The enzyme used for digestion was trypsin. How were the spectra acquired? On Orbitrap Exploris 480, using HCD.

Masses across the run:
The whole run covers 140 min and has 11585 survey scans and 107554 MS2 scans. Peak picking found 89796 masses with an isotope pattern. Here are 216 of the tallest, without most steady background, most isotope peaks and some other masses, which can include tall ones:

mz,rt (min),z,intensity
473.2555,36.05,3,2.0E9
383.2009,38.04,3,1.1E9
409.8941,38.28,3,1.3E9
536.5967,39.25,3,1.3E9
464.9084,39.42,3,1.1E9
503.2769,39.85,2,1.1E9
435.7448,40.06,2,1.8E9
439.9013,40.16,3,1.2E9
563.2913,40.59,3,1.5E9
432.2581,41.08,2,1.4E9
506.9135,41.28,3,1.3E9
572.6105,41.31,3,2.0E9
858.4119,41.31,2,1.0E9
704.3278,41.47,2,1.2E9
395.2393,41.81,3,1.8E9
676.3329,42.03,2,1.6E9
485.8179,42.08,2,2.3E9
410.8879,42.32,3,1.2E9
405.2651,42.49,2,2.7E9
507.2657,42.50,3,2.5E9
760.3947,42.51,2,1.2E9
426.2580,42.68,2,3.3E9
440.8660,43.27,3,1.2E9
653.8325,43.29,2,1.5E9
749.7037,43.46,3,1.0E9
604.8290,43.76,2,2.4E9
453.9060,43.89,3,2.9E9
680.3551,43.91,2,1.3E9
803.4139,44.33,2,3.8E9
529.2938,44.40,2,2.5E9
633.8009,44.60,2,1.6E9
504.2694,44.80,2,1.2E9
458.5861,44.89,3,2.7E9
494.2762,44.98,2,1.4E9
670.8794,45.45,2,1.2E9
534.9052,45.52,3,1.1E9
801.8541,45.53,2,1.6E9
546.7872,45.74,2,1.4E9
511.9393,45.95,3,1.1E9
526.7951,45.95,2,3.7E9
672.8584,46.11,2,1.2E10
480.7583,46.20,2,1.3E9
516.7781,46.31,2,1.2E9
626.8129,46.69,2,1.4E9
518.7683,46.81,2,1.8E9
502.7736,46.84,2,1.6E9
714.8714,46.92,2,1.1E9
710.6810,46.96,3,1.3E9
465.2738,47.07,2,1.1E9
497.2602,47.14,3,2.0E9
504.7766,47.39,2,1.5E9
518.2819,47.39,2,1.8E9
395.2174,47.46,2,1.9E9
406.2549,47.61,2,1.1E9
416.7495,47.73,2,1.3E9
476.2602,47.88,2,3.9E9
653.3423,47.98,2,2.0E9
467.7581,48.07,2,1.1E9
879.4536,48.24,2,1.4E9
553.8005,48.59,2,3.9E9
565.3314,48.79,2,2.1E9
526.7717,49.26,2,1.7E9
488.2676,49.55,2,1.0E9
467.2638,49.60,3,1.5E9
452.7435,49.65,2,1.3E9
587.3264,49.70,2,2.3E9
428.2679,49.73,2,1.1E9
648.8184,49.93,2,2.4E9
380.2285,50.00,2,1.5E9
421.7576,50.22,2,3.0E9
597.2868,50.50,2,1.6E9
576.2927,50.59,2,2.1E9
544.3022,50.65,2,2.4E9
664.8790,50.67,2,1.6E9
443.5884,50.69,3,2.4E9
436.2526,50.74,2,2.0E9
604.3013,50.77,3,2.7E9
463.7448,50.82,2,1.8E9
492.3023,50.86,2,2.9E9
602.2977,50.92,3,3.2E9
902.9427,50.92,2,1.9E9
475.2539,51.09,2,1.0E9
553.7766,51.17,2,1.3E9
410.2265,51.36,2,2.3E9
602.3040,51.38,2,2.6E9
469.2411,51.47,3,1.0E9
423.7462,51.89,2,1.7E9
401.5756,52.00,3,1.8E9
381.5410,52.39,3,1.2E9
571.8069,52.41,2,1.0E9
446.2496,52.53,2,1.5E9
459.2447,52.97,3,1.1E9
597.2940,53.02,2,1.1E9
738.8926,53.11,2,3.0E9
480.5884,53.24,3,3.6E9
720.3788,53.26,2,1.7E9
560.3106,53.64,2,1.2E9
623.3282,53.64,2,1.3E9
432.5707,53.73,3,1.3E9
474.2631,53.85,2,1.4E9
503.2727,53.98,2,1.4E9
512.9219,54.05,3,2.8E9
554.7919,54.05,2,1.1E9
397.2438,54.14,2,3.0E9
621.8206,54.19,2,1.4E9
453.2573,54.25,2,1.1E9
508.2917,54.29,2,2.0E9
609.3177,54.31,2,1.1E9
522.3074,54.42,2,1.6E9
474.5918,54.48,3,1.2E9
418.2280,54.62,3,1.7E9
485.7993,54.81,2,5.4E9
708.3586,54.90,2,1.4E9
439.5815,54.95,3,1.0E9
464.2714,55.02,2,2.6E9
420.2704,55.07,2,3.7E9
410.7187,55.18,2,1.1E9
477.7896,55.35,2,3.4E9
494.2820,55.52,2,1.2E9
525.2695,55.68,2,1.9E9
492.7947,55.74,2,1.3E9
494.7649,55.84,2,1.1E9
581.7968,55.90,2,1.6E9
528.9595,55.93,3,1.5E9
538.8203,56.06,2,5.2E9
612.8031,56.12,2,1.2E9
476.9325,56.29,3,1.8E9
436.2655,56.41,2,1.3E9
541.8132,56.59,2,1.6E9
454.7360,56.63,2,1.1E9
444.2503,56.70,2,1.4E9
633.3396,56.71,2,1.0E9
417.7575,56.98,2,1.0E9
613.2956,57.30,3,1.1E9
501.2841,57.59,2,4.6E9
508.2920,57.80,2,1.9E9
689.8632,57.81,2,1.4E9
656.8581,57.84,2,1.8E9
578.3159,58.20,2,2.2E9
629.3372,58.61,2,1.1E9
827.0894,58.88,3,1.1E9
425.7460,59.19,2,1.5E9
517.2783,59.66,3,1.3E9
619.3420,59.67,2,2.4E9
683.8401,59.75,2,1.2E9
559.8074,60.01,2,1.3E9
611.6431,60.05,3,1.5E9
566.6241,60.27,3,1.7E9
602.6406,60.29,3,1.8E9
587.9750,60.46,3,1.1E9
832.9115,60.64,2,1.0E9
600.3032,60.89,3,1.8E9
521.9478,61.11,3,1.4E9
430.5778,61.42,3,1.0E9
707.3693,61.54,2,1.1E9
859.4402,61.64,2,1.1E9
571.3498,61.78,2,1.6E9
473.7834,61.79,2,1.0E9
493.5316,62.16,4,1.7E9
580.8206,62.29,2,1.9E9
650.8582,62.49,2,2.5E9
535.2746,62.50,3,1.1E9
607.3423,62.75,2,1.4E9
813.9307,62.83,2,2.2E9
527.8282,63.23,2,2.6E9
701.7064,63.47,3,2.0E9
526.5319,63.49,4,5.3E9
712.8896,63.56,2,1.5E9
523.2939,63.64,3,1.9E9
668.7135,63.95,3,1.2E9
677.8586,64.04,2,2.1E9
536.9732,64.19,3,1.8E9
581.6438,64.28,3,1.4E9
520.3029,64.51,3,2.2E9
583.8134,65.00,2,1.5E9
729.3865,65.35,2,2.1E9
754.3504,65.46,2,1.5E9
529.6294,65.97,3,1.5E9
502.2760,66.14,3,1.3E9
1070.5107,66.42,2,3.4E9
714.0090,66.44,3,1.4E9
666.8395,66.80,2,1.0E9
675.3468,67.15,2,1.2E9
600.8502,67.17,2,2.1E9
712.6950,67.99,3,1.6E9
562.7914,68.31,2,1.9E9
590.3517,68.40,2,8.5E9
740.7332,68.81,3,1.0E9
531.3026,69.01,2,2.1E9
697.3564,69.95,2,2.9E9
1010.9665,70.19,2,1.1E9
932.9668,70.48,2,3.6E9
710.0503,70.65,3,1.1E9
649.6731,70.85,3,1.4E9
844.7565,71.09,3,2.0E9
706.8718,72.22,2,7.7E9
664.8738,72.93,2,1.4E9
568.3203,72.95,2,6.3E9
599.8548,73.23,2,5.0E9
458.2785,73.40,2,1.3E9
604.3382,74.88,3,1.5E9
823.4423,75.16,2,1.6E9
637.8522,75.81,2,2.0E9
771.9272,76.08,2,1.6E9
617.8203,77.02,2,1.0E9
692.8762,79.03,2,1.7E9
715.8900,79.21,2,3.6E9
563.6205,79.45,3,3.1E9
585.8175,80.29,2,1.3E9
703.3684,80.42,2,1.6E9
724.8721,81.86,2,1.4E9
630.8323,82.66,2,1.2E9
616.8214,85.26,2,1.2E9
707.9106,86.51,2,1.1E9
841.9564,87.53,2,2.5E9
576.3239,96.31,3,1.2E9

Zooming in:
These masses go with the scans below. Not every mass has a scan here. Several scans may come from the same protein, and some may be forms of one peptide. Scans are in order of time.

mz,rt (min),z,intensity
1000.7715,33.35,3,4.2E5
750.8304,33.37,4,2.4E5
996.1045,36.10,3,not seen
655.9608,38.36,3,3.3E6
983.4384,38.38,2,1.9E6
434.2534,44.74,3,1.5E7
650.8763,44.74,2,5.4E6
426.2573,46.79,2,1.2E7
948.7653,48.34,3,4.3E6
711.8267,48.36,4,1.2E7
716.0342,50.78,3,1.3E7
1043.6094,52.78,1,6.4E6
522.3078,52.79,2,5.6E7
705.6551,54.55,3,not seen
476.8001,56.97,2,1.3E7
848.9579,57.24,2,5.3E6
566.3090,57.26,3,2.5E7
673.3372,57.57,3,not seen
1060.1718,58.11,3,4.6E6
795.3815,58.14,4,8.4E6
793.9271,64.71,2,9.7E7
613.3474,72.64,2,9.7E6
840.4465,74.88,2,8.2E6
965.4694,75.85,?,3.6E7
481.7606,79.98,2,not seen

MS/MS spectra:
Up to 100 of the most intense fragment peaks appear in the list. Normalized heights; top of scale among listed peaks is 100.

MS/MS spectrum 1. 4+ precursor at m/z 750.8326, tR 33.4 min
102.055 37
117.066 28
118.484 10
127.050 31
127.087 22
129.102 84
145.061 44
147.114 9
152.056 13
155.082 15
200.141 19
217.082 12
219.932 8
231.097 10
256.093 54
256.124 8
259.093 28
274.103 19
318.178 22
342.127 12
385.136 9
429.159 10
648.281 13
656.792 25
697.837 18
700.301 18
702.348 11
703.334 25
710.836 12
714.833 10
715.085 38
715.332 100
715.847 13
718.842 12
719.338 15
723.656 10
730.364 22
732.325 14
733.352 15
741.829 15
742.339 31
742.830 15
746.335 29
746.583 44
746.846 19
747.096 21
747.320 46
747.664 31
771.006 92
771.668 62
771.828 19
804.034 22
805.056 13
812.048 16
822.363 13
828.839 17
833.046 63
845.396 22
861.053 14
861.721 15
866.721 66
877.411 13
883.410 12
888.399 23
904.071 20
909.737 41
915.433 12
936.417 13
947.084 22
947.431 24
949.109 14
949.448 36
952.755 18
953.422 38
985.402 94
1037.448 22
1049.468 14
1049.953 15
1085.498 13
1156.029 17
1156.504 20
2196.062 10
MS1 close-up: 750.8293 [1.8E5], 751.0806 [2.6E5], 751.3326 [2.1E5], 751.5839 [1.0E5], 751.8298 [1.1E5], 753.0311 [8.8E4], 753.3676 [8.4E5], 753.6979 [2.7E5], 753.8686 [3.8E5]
Identified fragments: 147.114: y1, 318.178: y3, 822.363: y8, 936.417: y9, 1037.448: y10, 656.792: y12++, 828.839: y15++, 985.402: y18++, 1049.468: y19++, 723.656: y20+++, 747.320: y21+++, 1156.029: y22++, 771.006: y22+++, 804.034: y23+++, 833.046: y24+++, 866.721: y25+++, 909.737: y26+++, 952.755: y27+++, 145.061: b2, 274.103: b3, 129.102: y1-H2O, 648.281: y12-NH3++, 127.050: b2-H2O, 256.093: b3-H2O, 385.136: b4-H2O, 117.066: a2, 746.335: p-H2O++++, 746.583: p-NH3++++, 200.141: AK internal, 217.082: SE internal, 231.097: ET internal, 259.093: EE internal, 429.159: PSED internal, 102.055: imm. E
Putative peptide: GSEETSVAAAKPSEDNDM(ox)KTNSSSQDNGK
Match confidence: 0.99

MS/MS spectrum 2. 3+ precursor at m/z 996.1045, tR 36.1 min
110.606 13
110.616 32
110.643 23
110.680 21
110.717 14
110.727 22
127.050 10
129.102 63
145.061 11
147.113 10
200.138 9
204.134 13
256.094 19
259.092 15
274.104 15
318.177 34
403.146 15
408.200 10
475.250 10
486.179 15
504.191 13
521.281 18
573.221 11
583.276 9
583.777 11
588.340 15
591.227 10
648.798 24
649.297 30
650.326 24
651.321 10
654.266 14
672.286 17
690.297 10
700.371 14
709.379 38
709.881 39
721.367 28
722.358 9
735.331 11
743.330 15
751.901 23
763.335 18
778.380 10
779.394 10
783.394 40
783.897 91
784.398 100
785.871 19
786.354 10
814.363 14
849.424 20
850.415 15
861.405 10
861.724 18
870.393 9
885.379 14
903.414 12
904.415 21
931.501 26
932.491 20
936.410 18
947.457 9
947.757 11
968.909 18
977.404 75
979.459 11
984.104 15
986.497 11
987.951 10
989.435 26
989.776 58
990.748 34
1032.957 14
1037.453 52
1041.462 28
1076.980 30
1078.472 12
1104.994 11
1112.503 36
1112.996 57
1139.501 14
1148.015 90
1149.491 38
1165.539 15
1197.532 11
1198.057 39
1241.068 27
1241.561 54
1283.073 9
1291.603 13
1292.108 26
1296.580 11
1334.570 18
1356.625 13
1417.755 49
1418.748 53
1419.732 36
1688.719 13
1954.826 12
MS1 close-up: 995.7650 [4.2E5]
Identified fragments: 147.113: y1, 204.134: y2, 318.177: y3, 735.331: y7, 936.410: y9, 1037.453: y10, 1165.539: y11, 583.276: y11++, 1296.580: y12, 648.798: y12++, 763.335: y14++, 885.379: y16++, 977.404: y18++, 1041.462: y19++, 1076.980: y20++, 1112.503: y21++, 1148.015: y22++, 1197.532: y23++, 1241.068: y24++, 1291.603: y25++, 904.415: y26+++, 145.061: b2, 274.104: b3, 403.146: b4, 504.191: b5, 591.227: b6, 690.297: b7, 903.414: b10, 1688.719: b17, 129.102: y1-H2O, 968.909: y18-NH3++, 1032.957: y19-NH3++, 1139.501: y22-NH3++, 1283.073: y25-NH3++, 127.050: b2-H2O, 256.094: b3-H2O, 486.179: b5-H2O, 573.221: b6-H2O, 672.286: b7-H2O, 743.330: b8-H2O, 814.363: b9-H2O, 989.435: p-H2O+++, 989.776: p-NH3+++, 583.777: y11++ iso1, 649.297: y12++ iso1, 1112.996: y21++ iso1, 1241.561: y24++ iso1, 1292.108: y25++ iso1
Putative peptide: GSEETSVAAAKPSEDNDMKTNSSSQDNGK selected as M+2
Match confidence: 0.99

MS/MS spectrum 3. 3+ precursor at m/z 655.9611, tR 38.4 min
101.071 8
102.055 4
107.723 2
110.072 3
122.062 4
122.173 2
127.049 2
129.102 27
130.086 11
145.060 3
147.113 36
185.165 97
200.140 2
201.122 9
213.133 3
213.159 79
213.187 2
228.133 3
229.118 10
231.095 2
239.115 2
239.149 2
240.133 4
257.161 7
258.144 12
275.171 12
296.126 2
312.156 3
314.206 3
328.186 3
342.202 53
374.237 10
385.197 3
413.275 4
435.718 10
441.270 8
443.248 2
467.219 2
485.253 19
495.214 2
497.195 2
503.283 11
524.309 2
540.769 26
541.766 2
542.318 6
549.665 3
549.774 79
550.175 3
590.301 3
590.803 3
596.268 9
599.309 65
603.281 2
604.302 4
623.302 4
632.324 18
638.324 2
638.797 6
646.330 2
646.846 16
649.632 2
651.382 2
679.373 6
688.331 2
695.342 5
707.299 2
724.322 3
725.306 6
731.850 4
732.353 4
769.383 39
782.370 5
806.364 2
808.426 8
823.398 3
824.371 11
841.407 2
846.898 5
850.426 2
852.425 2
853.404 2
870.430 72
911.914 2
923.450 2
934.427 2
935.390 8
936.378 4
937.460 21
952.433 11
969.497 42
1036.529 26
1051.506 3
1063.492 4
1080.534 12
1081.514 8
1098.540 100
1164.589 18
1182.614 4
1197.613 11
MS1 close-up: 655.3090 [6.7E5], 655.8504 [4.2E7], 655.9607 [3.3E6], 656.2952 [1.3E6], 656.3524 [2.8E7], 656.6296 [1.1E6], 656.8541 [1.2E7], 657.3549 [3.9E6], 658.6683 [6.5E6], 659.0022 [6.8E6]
Relative to scan 1, the neutral mass is about 1034.44 Da lighter. Shared peaks include scan 1's b2 and y1. Moved by the same mass, divided by the ion's charge: that scan's y22++ to 638.797 (y12++ here).
Identified fragments: 147.113: y1, 935.390: y8, 1063.492: y9, 603.281: y11++, 638.797: y12++, 688.331: y13++, 731.850: y14++, 782.370: y15++, 846.898: y16++, 145.060: b2, 129.102: y1-H2O, 130.086: y1-NH3, 127.049: b2-H2O, 102.055: imm. E, 732.353: y14++ iso1
Putative peptide: GSEETSVAAAKPSEDNDMK
Match confidence: 0.90
Another precursor seems to contribute: IVEVTHEEVQK, charge 2, m/z 655.85; its peaks: 213.159: b2, 275.171: y2, 342.202: b3, 441.270: b4, 503.283: y4, 542.318: b5, 632.324: y5, 769.383: y6, 808.426: b7, 870.430: y7, 937.460: b8, 1036.529: b9, 1098.540: y9, 1164.589: b10, 1197.613: y10

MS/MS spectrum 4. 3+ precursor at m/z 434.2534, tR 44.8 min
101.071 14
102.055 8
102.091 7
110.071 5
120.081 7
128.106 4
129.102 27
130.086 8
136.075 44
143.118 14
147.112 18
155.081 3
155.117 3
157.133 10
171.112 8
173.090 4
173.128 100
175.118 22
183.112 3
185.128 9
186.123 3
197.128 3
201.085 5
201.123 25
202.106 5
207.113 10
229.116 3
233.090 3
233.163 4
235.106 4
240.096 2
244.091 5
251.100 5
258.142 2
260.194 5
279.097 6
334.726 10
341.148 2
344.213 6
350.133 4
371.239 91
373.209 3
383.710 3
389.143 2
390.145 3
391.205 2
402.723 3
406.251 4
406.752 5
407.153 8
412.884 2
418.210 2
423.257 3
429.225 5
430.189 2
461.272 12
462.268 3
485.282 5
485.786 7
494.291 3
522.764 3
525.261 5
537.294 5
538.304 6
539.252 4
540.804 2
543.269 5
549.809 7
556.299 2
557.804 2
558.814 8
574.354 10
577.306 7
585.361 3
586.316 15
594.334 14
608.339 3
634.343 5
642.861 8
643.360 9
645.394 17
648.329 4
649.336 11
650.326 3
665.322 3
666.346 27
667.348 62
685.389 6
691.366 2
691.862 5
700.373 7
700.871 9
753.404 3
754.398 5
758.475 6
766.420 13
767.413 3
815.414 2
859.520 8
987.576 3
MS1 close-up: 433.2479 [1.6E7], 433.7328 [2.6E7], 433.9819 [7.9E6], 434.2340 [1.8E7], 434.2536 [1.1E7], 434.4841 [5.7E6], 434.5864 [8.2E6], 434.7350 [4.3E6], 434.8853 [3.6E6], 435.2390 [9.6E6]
Identified fragments: 147.112: y1, 461.272: y4, 574.354: y5, 645.394: y6, 758.475: y7, 859.520: y8, 987.576: y9, 494.291: y9++, 558.814: y10++, 594.334: y11++, 185.128: b2, 543.269: b5, 129.102: y1-H2O, 130.086: y1-NH3, 258.142: y2-H2O, 485.282: y9-H2O++, 485.786: y9-NH3++, 549.809: y10-H2O++, 525.261: b5-H2O, 157.133: a2, 101.071: imm. Q, 102.055: imm. E
Putative peptide: IAEQTLALGKEK
Match confidence: 0.99

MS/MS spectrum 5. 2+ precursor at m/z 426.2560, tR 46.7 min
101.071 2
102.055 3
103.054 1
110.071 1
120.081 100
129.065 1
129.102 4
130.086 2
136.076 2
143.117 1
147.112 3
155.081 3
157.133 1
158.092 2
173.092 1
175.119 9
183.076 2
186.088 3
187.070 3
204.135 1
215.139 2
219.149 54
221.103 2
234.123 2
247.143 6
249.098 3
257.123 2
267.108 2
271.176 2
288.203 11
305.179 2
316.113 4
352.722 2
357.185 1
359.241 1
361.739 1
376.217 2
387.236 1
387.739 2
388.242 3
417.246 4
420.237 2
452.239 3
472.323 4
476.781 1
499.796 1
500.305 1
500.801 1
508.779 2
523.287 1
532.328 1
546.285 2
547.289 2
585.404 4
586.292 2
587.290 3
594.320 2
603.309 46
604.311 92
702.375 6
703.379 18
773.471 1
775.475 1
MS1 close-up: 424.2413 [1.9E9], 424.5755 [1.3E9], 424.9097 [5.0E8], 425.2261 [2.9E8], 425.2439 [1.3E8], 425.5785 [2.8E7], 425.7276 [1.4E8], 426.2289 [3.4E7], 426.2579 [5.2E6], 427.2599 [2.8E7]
Identified fragments: no assignments
Putative peptide: no peptide assigned

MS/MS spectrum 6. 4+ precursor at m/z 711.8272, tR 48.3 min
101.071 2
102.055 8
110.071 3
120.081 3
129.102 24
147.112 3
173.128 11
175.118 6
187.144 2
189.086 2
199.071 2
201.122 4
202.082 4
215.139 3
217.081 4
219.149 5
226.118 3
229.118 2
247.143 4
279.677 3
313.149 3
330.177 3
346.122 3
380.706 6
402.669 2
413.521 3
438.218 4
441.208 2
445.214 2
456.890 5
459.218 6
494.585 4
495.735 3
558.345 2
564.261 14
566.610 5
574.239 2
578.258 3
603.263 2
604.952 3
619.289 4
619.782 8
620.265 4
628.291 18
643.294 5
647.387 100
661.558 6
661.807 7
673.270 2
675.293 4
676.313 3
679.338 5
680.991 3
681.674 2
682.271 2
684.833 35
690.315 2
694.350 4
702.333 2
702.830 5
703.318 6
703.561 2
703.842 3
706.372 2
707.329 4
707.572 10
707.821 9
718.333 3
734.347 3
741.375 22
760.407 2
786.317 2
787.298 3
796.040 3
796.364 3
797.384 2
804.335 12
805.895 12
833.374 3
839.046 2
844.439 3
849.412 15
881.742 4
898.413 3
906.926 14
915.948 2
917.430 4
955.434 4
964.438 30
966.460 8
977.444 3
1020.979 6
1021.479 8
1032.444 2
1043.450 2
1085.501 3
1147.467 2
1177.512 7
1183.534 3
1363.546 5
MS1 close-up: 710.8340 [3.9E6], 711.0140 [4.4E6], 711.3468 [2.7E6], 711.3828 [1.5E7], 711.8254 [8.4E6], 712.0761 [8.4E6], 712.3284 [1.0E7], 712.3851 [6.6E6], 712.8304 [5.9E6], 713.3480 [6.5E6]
Identified fragments: 175.118: y1, 558.345: y4, 279.677: y4++, 760.407: y6, 380.706: y6++, 438.218: y7++, 495.735: y8++, 564.261: y9++, 628.291: y10++, 684.833: y11++, 456.890: y11+++, 741.375: y12++, 494.585: y12+++, 805.895: y13++, 849.412: y14++, 566.610: y14+++, 906.926: y15++, 604.952: y15+++, 964.438: y16++, 643.294: y16+++, 1020.979: y17++, 680.991: y17+++, 1085.501: y18++, 839.046: y21+++, 881.742: y22+++, 661.558: y22++++, 202.082: b2, 330.177: b3, 459.218: b4, 675.293: b6, 804.335: b7, 402.669: b7++, 1032.444: b9, 1147.467: b10, 574.239: b10++, 1363.546: b12, 682.271: b12++, 619.289: y10-H2O++, 619.782: y10-NH3++, 676.313: y11-NH3++, 797.384: y13-NH3++, 898.413: y15-NH3++, 955.434: y16-H2O++, 313.149: b3-NH3, 441.208: b4-H2O, 786.317: b7-H2O, 673.270: b12-H2O++, 707.329: p-H2O++++, 707.572: p-NH3++++, 189.086: ES-CO internal, 199.071: ES-H2O internal, 201.122: ID-CO internal, 217.081: ES internal, 229.118: ID internal, 346.122: ESE internal, 101.071: imm. Q, 102.055: imm. E, 110.071: imm. H, 661.807: y22++++ iso1, 707.821: p-NH3++++ iso1, 1021.479: y17++ iso1
Putative peptide: SNKESEEIDDSEIIQHDDSDRLNR
Match confidence: 0.99

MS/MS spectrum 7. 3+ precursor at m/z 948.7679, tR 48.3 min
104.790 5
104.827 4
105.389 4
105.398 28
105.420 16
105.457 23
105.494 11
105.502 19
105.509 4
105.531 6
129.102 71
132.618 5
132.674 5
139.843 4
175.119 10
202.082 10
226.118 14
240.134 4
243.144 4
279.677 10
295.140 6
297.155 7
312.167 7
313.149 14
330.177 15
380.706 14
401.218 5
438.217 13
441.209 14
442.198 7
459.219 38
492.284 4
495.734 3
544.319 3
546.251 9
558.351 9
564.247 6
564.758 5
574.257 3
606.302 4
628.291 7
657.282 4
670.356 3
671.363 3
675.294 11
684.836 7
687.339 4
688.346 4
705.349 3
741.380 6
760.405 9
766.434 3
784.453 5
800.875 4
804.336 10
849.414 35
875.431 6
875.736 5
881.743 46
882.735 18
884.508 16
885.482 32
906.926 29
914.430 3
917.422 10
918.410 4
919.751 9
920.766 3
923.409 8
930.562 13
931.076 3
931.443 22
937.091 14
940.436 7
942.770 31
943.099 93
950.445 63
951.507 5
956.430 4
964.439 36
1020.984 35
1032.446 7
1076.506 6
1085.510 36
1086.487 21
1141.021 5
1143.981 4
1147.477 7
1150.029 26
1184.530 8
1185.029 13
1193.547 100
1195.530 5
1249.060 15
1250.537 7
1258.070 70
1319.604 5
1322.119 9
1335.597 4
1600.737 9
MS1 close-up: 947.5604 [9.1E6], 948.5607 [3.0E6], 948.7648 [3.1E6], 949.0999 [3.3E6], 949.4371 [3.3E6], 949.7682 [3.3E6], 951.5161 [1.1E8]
The same neutral mass as scan 6, at another charge and at about the same time. The peaks in common include scan 6's y11++, y12++, y14++, y15++, y16++, y17++, y18++ and y22+++.
Identified fragments: 175.119: y1, 558.351: y4, 279.677: y4++, 760.405: y6, 380.706: y6++, 875.431: y7, 438.217: y7++, 495.734: y8++, 628.291: y10++, 684.836: y11++, 741.380: y12++, 849.414: y14++, 906.926: y15++, 964.439: y16++, 1020.984: y17++, 1085.510: y18++, 1150.029: y19++, 1193.547: y20++, 1258.070: y21++, 1322.119: y22++, 881.743: y22+++, 919.751: y23+++, 202.082: b2, 330.177: b3, 459.219: b4, 546.251: b5, 675.294: b6, 804.336: b7, 917.422: b8, 1032.446: b9, 1147.477: b10, 1143.981: b20++, 1335.597: b23++, 1076.506: y18-H2O++, 1141.021: y19-H2O++, 1184.530: y20-H2O++, 1185.029: y20-NH3++, 1249.060: y21-H2O++, 312.167: b3-H2O, 313.149: b3-NH3, 441.209: b4-H2O, 442.198: b4-NH3, 657.282: b6-H2O, 942.770: p-H2O+++, 943.099: p-NH3+++, 243.144: NK internal
Putative peptide: SNKESEEIDDSEIIQHDDSDRLNR
Match confidence: 0.99

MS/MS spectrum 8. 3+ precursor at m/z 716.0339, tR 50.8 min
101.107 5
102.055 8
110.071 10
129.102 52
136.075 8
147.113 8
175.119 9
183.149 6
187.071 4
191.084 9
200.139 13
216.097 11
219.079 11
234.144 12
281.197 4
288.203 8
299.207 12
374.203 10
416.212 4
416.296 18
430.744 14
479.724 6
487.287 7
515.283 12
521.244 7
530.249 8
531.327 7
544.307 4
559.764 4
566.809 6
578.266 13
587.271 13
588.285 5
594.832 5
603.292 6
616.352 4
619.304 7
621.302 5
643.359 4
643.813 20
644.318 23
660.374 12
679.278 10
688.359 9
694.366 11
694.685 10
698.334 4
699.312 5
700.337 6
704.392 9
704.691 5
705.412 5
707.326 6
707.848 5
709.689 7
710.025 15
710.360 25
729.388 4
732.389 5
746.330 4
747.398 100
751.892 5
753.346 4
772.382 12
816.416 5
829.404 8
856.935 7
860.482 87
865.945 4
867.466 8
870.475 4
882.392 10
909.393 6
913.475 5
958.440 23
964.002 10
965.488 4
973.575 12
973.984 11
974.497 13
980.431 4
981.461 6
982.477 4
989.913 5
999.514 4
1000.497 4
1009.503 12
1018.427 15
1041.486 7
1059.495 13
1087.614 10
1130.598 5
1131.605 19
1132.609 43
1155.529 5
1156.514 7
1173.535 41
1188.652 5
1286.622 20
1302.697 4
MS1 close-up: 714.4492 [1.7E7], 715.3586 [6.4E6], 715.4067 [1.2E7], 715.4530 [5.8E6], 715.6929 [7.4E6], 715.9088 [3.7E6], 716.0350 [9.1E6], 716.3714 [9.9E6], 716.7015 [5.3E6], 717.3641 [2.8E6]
Identified fragments: 147.113: y1, 416.296: y3, 531.327: y4, 660.374: y5, 747.398: y6, 374.203: y6++, 860.482: y7, 430.744: y7++, 973.575: y8, 487.287: y8++, 1087.614: y9, 544.307: y9++, 1188.652: y10, 594.832: y10++, 751.892: y13++, 816.416: y14++, 865.945: y15++, 973.984: y17++, 1009.503: y18++, 200.139: b2, 416.212: b4, 515.283: b5, 644.318: b6, 772.382: b7, 829.404: b8, 958.440: b9, 479.724: b9++, 1059.495: b10, 530.249: b10++, 1173.535: b11, 587.271: b11++, 1286.622: b12, 643.813: b12++, 1000.497: b18++, 129.102: y1-H2O, 729.388: y6-H2O, 856.935: y15-H2O++, 1041.486: b10-H2O, 521.244: b10-H2O++, 1155.529: b11-H2O, 1156.514: b11-NH3, 578.266: b11-H2O++, 101.107: a1, 710.025: p-H2O+++, 710.360: p-NH3+++, 187.071: GE internal, 216.097: TN internal, 102.055: imm. E
Putative peptide: KASEVEQGETNIISEDLRK
Match confidence: 0.99

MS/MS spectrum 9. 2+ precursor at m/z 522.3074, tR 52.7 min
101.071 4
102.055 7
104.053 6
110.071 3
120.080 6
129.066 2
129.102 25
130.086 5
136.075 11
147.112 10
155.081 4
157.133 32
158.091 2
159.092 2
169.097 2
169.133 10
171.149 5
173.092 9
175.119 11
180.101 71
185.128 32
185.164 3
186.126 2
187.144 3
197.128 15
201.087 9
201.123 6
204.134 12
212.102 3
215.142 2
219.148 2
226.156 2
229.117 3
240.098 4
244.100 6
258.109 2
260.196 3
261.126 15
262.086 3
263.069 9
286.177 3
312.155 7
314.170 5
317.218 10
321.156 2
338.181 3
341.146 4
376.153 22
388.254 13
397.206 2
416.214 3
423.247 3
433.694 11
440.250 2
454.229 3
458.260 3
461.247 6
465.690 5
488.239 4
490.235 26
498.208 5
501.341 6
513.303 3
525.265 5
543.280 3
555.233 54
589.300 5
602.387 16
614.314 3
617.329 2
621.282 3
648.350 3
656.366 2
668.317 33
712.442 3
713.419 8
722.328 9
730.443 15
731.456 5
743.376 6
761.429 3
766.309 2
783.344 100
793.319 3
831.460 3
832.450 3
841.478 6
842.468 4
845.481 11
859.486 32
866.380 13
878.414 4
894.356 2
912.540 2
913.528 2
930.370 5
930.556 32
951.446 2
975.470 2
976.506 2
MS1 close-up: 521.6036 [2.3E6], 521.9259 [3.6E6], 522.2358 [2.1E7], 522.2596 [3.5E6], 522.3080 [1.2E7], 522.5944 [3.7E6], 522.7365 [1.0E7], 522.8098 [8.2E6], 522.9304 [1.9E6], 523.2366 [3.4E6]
Against scan 4, the neutral mass is about 257.14 Da lighter. Shared peaks include that scan's b2, b5 and y1. Moved by the same mass: scan 4's y4 to 204.134 (y2 here), y5 to 317.218 (y3 here), y6 to 388.254 (y4 here), y7 to 501.341 (y5 here), y8 to 602.387 (y6 here).
Identified fragments: 147.112: y1, 204.134: y2, 317.218: y3, 388.254: y4, 501.341: y5, 602.387: y6, 730.443: y7, 859.486: y8, 185.128: b2, 314.170: b3, 543.280: b5, 656.366: b6, 129.102: y1-H2O, 130.086: y1-NH3, 713.419: y7-NH3, 841.478: y8-H2O, 842.468: y8-NH3, 525.265: b5-H2O, 157.133: a2, 286.177: a3, 513.303: p-H2O++, 101.071: imm. Q, 102.055: imm. E
Putative peptide: IAEQTLALGK
Match confidence: 0.99
Another precursor seems to contribute: KVETMPGVTC(cam)WQK, charge 3, m/z 521.92; its peaks: 458.260: b4, 461.247: y3, 589.300: b5, 621.282: y4, 722.328: y5, 743.376: b7, 878.414: y7, 975.470: y8

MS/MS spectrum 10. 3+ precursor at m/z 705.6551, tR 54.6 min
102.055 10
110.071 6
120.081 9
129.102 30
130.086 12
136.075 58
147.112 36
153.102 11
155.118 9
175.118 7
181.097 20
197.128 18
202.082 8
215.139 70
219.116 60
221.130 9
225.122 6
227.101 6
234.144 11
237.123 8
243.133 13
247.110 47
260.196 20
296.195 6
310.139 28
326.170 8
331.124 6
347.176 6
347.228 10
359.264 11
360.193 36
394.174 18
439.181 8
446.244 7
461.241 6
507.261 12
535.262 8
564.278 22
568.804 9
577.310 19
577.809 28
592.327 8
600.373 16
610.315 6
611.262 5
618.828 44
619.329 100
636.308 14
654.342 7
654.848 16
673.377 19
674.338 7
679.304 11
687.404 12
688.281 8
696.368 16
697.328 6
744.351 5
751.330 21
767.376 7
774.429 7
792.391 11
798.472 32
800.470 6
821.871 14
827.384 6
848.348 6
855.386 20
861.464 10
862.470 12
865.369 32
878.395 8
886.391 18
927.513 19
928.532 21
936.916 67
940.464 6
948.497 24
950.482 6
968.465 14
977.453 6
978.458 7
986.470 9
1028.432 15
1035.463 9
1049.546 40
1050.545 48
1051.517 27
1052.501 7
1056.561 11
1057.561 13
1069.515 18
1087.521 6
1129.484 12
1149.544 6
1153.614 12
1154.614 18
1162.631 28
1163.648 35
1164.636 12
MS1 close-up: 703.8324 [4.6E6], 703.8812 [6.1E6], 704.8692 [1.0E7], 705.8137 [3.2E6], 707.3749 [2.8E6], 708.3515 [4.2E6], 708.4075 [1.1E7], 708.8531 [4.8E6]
Identified fragments: 147.112: y1, 234.144: y2, 394.174: y3, 507.261: y4, 751.330: y6, 865.369: y7, 1028.432: y8, 1129.484: y9, 821.871: y13++, 886.391: y14++, 936.916: y15++, 243.133: b2, 744.351: b6, 986.470: b8, 1087.521: b9, 129.102: y1-H2O, 130.086: y1-NH3, 310.139: y5-NH3++, 848.348: y7-NH3, 225.122: b2-H2O, 326.170: b3-H2O, 855.386: b7-H2O, 968.465: b8-H2O, 1069.515: b9-H2O, 535.262: b9-H2O++, 102.055: a1, 215.139: a2, 136.075: imm. Y
Putative peptide: EITEDREITYNDELC(cam)SK
Match confidence: 0.99
Another precursor seems to contribute: M(ox)VLTSSSSPGVSLK, charge 2, m/z 704.87; its peaks: 247.110: b2, 260.196: y2, 347.228: y3, 360.193: b3, 461.241: b4, 600.373: y6, 687.404: y7, 774.429: y8, 861.464: y9, 948.497: y10, 1049.546: y11, 1149.544: b12, 1162.631: y12

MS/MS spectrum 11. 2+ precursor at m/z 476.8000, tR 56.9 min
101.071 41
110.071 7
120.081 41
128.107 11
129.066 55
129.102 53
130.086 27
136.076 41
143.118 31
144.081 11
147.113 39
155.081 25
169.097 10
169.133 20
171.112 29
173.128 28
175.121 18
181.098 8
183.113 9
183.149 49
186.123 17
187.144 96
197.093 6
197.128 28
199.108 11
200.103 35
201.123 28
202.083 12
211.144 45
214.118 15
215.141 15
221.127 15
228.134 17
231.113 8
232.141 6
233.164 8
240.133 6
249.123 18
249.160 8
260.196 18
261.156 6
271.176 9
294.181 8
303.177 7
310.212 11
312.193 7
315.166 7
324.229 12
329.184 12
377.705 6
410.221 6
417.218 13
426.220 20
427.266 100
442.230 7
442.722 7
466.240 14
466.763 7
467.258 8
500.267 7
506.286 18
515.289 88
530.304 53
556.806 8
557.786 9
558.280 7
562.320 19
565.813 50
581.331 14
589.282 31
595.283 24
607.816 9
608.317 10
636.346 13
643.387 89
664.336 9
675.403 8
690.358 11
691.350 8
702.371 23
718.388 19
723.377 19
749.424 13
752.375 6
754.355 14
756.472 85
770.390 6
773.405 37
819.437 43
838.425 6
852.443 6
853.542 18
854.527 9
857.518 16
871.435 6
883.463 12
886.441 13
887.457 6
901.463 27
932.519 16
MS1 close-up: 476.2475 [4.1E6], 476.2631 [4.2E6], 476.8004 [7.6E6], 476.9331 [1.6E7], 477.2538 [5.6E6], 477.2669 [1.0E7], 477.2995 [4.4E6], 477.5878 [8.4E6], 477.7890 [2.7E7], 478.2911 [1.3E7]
Identified fragments: 175.121: y1, 303.177: y2, 417.218: y3, 530.304: y4, 643.387: y5, 756.472: y6, 427.266: y7++, 197.128: b2, 310.212: b3, 169.133: a2, 324.229: PLI internal, 101.071: imm. Q
Putative peptide: VPLIINQR
Match confidence: 0.99
Another precursor seems to contribute: AGAVTPLTHSSFLK, charge 3, m/z 476.93; its peaks: 129.066: b2, 147.113: y1, 200.103: b3, 260.196: y2, 581.331: y5, 718.388: y6, 819.437: y7, 932.519: y8

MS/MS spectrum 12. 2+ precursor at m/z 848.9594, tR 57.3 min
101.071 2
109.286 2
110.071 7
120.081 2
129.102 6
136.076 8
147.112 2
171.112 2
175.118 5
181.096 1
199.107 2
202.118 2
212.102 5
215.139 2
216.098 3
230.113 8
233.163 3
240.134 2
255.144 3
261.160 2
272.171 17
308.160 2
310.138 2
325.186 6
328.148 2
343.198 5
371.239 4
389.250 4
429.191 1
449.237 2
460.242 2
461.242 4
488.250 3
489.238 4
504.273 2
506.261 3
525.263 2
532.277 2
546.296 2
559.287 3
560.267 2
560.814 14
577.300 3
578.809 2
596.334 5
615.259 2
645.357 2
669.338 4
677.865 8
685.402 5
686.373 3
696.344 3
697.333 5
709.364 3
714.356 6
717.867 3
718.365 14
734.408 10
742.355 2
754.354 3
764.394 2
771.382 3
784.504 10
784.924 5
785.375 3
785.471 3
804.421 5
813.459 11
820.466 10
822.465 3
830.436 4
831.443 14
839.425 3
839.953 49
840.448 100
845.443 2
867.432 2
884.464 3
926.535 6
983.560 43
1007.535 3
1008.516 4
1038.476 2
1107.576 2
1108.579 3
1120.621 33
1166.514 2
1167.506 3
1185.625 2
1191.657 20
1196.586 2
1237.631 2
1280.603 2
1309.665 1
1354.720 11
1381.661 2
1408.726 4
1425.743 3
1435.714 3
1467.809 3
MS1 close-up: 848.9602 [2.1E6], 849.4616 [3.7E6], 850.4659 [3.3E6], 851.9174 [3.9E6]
Identified fragments: 175.118: y1, 272.171: y2, 371.239: y3, 685.402: y6, 813.459: y7, 926.535: y8, 983.560: y9, 1120.621: y10, 560.814: y10++, 1191.657: y11, 596.334: y11++, 1354.720: y12, 677.865: y12++, 1467.809: y13, 734.408: y13++, 784.924: y14++, 230.113: b2, 343.198: b3, 506.261: b4, 577.300: b5, 714.356: b6, 771.382: b7, 884.464: b8, 1425.743: b13, 255.144: y2-NH3, 212.102: b2-H2O, 325.186: b3-H2O, 488.250: b4-H2O, 489.238: b4-NH3, 559.287: b5-H2O, 560.267: b5-NH3, 696.344: b6-H2O, 697.333: b6-NH3, 754.354: b7-NH3, 867.432: b8-NH3, 1309.665: b12-NH3, 1408.726: b13-NH3, 101.071: a1, 202.118: a2, 839.953: p-H2O++, 840.448: p-NH3++, 171.112: GI internal, 215.139: TL internal, 216.098: QS internal, 449.237: TLYA internal, 110.071: imm. H, 136.076: imm. Y
Putative peptide: QTLYAHGIQSNLVPR
Match confidence: 0.99

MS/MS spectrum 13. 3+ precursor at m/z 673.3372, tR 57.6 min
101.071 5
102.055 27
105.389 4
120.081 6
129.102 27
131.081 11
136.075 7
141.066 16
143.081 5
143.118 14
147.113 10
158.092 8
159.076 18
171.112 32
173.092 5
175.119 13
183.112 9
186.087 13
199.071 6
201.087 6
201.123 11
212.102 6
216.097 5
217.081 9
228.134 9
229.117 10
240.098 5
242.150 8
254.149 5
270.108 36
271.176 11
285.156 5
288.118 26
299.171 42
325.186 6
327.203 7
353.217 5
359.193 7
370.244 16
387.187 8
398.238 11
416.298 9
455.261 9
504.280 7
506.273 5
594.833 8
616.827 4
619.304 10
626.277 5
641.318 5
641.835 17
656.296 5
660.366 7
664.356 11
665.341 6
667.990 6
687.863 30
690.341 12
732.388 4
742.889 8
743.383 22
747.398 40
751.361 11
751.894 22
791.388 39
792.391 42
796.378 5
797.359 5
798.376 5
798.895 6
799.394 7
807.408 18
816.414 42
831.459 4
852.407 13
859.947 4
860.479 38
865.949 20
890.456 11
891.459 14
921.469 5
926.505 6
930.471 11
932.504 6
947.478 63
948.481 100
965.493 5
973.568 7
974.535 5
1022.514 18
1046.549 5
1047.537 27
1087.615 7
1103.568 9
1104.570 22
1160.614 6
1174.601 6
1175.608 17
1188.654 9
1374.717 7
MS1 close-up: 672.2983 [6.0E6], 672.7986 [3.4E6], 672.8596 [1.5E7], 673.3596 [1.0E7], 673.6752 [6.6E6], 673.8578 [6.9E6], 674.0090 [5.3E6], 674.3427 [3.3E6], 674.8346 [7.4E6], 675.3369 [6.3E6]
Compared with scan 8, the neutral mass is about 128.09 Da lighter. Shared peaks include scan 8's y7, y8, y9, y10, y10++, y13++, y14++ and y15++. Moved by the same mass: that scan's b4 to 288.118 (b3 here), b5 to 387.187 (b4 here).
Identified fragments: 147.113: y1, 416.298: y3, 660.366: y5, 747.398: y6, 860.479: y7, 973.568: y8, 1087.615: y9, 1188.654: y10, 594.833: y10++, 1374.717: y12, 687.863: y12++, 751.894: y13++, 816.414: y14++, 865.949: y15++, 930.471: y16++, 159.076: b2, 288.118: b3, 387.187: b4, 129.102: y1-H2O, 742.889: y13-H2O++, 743.383: y13-NH3++, 807.408: y14-H2O++, 921.469: y16-H2O++, 141.066: b2-H2O, 270.108: b3-H2O, 626.277: b6-H2O, 131.081: a2, 359.193: a4, 101.071: imm. Q, 102.055: imm. E
Putative peptide: ASEVEQGETNIISEDLRK
Match confidence: 0.99
Another precursor seems to contribute: VAAGVGVTADTLDR, charge 2, m/z 672.86; its peaks: 171.112: b2, 175.119: y1, 242.150: b3, 299.171: b4, 398.238: b5, 455.261: b6, 504.280: y4, 619.304: y5, 690.341: y6, 791.388: y7, 890.456: y8, 947.478: y9, 1046.549: y10, 1103.568: y11, 1174.601: y12

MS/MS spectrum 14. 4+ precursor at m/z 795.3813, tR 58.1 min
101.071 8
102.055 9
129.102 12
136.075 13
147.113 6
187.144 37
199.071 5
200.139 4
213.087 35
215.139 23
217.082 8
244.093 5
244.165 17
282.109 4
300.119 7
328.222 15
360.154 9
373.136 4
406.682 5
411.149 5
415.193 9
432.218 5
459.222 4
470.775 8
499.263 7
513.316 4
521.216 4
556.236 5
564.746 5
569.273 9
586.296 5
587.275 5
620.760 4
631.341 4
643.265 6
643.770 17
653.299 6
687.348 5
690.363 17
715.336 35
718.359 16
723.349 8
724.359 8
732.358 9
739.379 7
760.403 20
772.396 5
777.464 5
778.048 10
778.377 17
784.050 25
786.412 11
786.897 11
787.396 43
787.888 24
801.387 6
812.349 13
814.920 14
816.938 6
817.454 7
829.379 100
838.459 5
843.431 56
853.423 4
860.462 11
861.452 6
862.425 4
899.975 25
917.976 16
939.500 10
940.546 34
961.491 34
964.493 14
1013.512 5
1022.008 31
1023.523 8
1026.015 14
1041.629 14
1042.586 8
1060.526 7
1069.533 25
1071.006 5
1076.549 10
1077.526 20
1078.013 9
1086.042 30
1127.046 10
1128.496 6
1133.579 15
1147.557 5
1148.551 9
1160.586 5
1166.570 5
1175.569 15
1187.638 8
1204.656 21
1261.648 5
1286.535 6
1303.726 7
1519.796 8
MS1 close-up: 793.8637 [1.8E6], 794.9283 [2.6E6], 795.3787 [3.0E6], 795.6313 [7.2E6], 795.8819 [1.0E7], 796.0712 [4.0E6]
Identified fragments: 147.113: y1, 244.165: y2, 940.546: y8, 470.775: y8++, 1204.656: y10, 1303.726: y11, 1519.796: y13, 760.403: y13++, 816.938: y14++, 860.462: y15++, 917.976: y16++, 961.491: y17++, 1026.015: y18++, 1069.533: y19++, 1127.046: y20++, 1175.569: y21++, 784.050: y21+++, 499.263: b5, 586.296: b6, 715.336: b7, 829.379: b8, 415.193: b8++, 1128.496: b11, 564.746: b11++, 129.102: y1-H2O, 1187.638: y10-NH3, 1060.526: y19-H2O++, 1166.570: y21-H2O++, 569.273: b6-NH3, 812.349: b8-NH3, 406.682: b8-NH3++, 556.236: b11-NH3++, 620.760: b12-NH3++, 801.387: a8, 282.109: PDS-H2O internal, 300.119: PDS internal, 101.071: imm. Q, 102.055: imm. E, 136.075: imm. Y
Putative peptide: GIRGDSENPDSESDSISEVYTPTIQKEPK
Match confidence: 0.99

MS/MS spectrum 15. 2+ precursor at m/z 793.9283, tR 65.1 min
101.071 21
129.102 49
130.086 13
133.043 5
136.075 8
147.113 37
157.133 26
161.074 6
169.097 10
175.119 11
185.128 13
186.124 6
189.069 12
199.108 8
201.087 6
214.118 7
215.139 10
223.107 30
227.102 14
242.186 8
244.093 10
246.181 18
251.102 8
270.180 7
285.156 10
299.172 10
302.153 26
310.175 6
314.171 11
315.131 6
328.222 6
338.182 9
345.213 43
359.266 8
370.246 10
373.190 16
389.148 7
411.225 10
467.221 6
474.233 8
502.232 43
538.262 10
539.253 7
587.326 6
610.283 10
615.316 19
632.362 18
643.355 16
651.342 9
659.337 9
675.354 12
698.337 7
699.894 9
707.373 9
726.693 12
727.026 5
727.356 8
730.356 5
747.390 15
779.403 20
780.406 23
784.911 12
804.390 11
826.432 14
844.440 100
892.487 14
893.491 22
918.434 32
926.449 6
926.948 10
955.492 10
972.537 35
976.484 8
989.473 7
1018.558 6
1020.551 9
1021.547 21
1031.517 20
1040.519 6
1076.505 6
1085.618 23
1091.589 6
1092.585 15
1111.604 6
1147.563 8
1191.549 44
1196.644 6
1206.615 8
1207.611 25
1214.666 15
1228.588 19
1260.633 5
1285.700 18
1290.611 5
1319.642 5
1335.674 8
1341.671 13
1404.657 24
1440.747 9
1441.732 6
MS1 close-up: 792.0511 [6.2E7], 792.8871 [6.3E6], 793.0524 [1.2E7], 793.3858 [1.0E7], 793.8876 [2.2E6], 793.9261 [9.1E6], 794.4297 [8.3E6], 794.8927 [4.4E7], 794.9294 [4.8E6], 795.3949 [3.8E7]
Identified fragments: no assignments
Putative peptide: not identified
Part of the spectrum fits: SYQDAQIQLAEYR, charge 2, m/z 792.89; its peaks: 175.119: y1, 251.102: b2, 338.182: y2, 467.221: y3, 538.262: y4, 651.342: y5, 779.403: y6, 892.487: y7, 1020.551: y8, 1091.589: y9, 1206.615: y10

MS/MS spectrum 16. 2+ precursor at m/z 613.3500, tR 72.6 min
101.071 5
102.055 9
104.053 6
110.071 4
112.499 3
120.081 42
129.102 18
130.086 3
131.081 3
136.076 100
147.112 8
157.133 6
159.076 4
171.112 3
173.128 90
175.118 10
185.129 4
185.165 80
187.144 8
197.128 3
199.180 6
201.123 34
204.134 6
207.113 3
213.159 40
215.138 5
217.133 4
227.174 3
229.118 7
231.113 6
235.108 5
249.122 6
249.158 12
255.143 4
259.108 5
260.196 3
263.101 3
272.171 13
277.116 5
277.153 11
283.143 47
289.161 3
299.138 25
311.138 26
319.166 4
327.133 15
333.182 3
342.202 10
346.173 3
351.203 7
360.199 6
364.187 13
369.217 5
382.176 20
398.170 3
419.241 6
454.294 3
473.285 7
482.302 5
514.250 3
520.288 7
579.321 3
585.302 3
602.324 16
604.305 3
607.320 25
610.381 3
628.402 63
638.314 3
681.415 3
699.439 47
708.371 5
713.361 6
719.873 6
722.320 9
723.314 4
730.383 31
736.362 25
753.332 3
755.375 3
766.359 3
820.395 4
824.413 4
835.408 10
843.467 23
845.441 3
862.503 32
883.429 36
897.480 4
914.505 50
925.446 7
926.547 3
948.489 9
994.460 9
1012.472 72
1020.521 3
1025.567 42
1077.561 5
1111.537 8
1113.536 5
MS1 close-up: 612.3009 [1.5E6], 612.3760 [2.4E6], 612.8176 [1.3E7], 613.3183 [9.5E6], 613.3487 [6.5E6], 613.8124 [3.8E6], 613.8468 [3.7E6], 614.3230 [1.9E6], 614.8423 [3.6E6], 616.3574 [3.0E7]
Identified fragments: 147.112: y1, 260.196: y2, 628.402: y6, 699.439: y7, 862.503: y8, 1025.567: y9, 201.123: b2, 364.187: b3, 129.102: y1-H2O, 130.086: y1-NH3, 346.173: b3-H2O, 948.489: b9-H2O, 173.128: a2, 398.170: YYA internal, 136.076: imm. Y
Putative peptide: SIYYAPGTLLK
Match confidence: 0.90

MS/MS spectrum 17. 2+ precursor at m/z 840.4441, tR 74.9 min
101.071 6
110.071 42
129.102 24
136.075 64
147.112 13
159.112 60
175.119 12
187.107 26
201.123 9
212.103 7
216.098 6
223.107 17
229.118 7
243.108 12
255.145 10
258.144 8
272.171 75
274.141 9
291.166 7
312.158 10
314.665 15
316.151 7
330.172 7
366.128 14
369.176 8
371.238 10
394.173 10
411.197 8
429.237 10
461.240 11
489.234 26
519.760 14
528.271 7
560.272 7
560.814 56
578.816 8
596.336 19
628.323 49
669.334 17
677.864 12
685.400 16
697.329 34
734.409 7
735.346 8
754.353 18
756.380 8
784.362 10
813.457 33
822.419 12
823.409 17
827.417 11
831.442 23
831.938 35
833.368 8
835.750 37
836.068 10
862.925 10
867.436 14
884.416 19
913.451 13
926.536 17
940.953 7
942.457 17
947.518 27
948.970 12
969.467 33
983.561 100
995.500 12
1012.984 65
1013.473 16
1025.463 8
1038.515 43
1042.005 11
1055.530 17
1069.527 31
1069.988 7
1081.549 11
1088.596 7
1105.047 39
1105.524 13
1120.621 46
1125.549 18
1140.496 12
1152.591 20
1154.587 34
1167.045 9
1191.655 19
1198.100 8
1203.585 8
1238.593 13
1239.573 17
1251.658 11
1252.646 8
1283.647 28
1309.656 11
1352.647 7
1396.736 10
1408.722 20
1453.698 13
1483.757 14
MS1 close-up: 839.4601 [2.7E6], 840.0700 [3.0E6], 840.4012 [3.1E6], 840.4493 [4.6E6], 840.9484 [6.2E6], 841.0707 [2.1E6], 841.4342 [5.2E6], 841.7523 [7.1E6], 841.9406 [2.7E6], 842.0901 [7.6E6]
Against scan 12, this peptide measures about 17.03 Da lighter. The peaks in common include scan 12's y8, y9, y10, y10++, y11, y11++, y12++ and y13++. Moved by the same mass: that scan's b4 to 489.234, b5 to 560.272, b6 to 697.329, b7 to 754.353, b8 to 867.436.
Identified fragments: 175.119: y1, 272.171: y2, 371.238: y3, 685.400: y6, 813.457: y7, 926.536: y8, 983.561: y9, 1120.621: y10, 560.814: y10++, 1191.655: y11, 596.336: y11++, 677.864: y12++, 734.409: y13++, 489.234: b4, 560.272: b5, 697.329: b6, 754.353: b7, 867.436: b8, 995.500: b9, 1309.656: b12, 1408.722: b13, 255.145: y2-NH3, 461.240: a4, 669.334: a6, 831.442: p-H2O++, 831.938: p-NH3++, 101.071: imm. Q, 110.071: imm. H, 136.075: imm. Y
Putative peptide: (pyro)-QTLYAHGIQSNLVPR
Match confidence: 0.99
Another precursor seems to contribute: LAEEREVDLVEISPNAQPPVC(cam)R, charge 3, m/z 841.09; its peaks: 628.323: y5, 756.380: y6, 827.417: y7, 942.457: b8, 1038.515: y9, 1055.530: b9, 1125.549: y10, 1283.647: b11, 1396.736: b12, 1483.757: b13

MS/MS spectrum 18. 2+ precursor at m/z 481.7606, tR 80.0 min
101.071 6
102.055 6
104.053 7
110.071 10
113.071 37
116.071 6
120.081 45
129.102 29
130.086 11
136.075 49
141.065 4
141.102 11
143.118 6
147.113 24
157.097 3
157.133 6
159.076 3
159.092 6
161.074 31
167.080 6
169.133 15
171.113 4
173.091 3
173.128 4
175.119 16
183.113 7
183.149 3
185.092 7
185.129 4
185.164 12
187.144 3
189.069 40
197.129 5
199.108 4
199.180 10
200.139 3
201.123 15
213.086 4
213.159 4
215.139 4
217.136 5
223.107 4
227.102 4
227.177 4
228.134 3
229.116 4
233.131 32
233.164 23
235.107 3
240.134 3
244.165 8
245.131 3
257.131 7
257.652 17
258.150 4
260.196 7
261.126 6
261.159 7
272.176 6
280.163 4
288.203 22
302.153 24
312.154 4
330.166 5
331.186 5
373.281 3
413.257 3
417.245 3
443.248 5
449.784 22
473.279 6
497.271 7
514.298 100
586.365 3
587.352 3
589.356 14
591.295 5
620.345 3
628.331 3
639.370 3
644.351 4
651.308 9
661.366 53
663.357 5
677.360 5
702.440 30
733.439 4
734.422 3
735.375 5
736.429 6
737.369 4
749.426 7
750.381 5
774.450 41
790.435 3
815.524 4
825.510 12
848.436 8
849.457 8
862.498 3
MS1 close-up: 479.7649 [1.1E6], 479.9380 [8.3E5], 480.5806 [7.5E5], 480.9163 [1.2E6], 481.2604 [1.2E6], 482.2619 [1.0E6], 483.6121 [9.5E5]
Identified fragments: 175.119: y1, 288.203: y2, 417.245: y3, 514.298: y4, 257.652: y4++, 661.366: y5, 331.186: y5++, 774.450: y6, 189.069: b2, 302.153: b3, 497.271: y4-NH3, 161.074: a2, 102.055: imm. E, 104.053: imm. M, 120.081: imm. F
Putative peptide: GMLFPELR
Match confidence: 0.99

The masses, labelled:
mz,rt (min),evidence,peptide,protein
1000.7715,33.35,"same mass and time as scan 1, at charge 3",GSEETSVAAAKPSEDNDM(ox)KTNSSSQDNGK,Uncharacterized protein (A0A412P8J9)
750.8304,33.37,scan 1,GSEETSVAAAKPSEDNDM(ox)KTNSSSQDNGK,Uncharacterized protein (A0A412P8J9)
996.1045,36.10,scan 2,GSEETSVAAAKPSEDNDMKTNSSSQDNGK selected as M+2,Uncharacterized protein (A0A412P8J9)
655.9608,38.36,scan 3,GSEETSVAAAKPSEDNDMK,Uncharacterized protein (A0A412P8J9)
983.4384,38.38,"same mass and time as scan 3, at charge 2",GSEETSVAAAKPSEDNDMK,Uncharacterized protein (A0A412P8J9)
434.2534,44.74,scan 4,IAEQTLALGKEK,TolC family protein (A0AB37MF12)
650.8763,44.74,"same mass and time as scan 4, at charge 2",IAEQTLALGKEK,TolC family protein (A0AB37MF12)
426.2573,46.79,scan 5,unassigned,-
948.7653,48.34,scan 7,SNKESEEIDDSEIIQHDDSDRLNR,Uncharacterized protein (A0A412P8J9)
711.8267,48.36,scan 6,SNKESEEIDDSEIIQHDDSDRLNR,Uncharacterized protein (A0A412P8J9)
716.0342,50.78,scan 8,KASEVEQGETNIISEDLRK,Uncharacterized protein (A0A412P8J9)
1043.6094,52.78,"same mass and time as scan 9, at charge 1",IAEQTLALGK,TolC family protein (A0AB37MF12)
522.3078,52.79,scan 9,IAEQTLALGK,TolC family protein (A0AB37MF12)
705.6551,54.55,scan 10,EITEDREITYNDELC(cam)SK,Uncharacterized protein (A0A412P8J9)
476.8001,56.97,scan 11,VPLIINQR,Uncharacterized protein (A0A412P8J9)
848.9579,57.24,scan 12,QTLYAHGIQSNLVPR,TolC family protein (A0AB37MF12)
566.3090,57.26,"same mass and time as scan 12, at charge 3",QTLYAHGIQSNLVPR,TolC family protein (A0AB37MF12)
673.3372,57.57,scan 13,ASEVEQGETNIISEDLRK,Uncharacterized protein (A0A412P8J9)
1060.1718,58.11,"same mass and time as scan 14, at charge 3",GIRGDSENPDSESDSISEVYTPTIQKEPK,Uncharacterized protein (A0A412P8J9)
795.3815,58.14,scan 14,GIRGDSENPDSESDSISEVYTPTIQKEPK,Uncharacterized protein (A0A412P8J9)
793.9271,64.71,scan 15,unassigned,-
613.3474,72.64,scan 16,SIYYAPGTLLK,Uncharacterized protein (A0A412P8J9)
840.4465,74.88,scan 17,(pyro)-QTLYAHGIQSNLVPR,TolC family protein (A0AB37MF12)
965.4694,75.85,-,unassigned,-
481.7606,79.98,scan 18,GMLFPELR,Uncharacterized protein (A0A412P8J9)

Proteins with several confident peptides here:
- Scans 1, 2, 3, 6, 7, 8, 10, 11, 13, 14, 16 and 18: 10 peptides of Uncharacterized protein (DWX27_12210, A0A412P8J9, Bacteroides intestinalis). These scans cover residues 4-11, 187-205, 214-237, 241-251, 621-628, 717-762 and 849-877 of its 888 residues.
- Scans 4, 9, 12 and 17: 3 peptides of TolC family protein (DWZ32_07910, A0AB37MF12, Bacteroides intestinalis). These scans cover residues 317-331 and 357-368 of its 465 residues.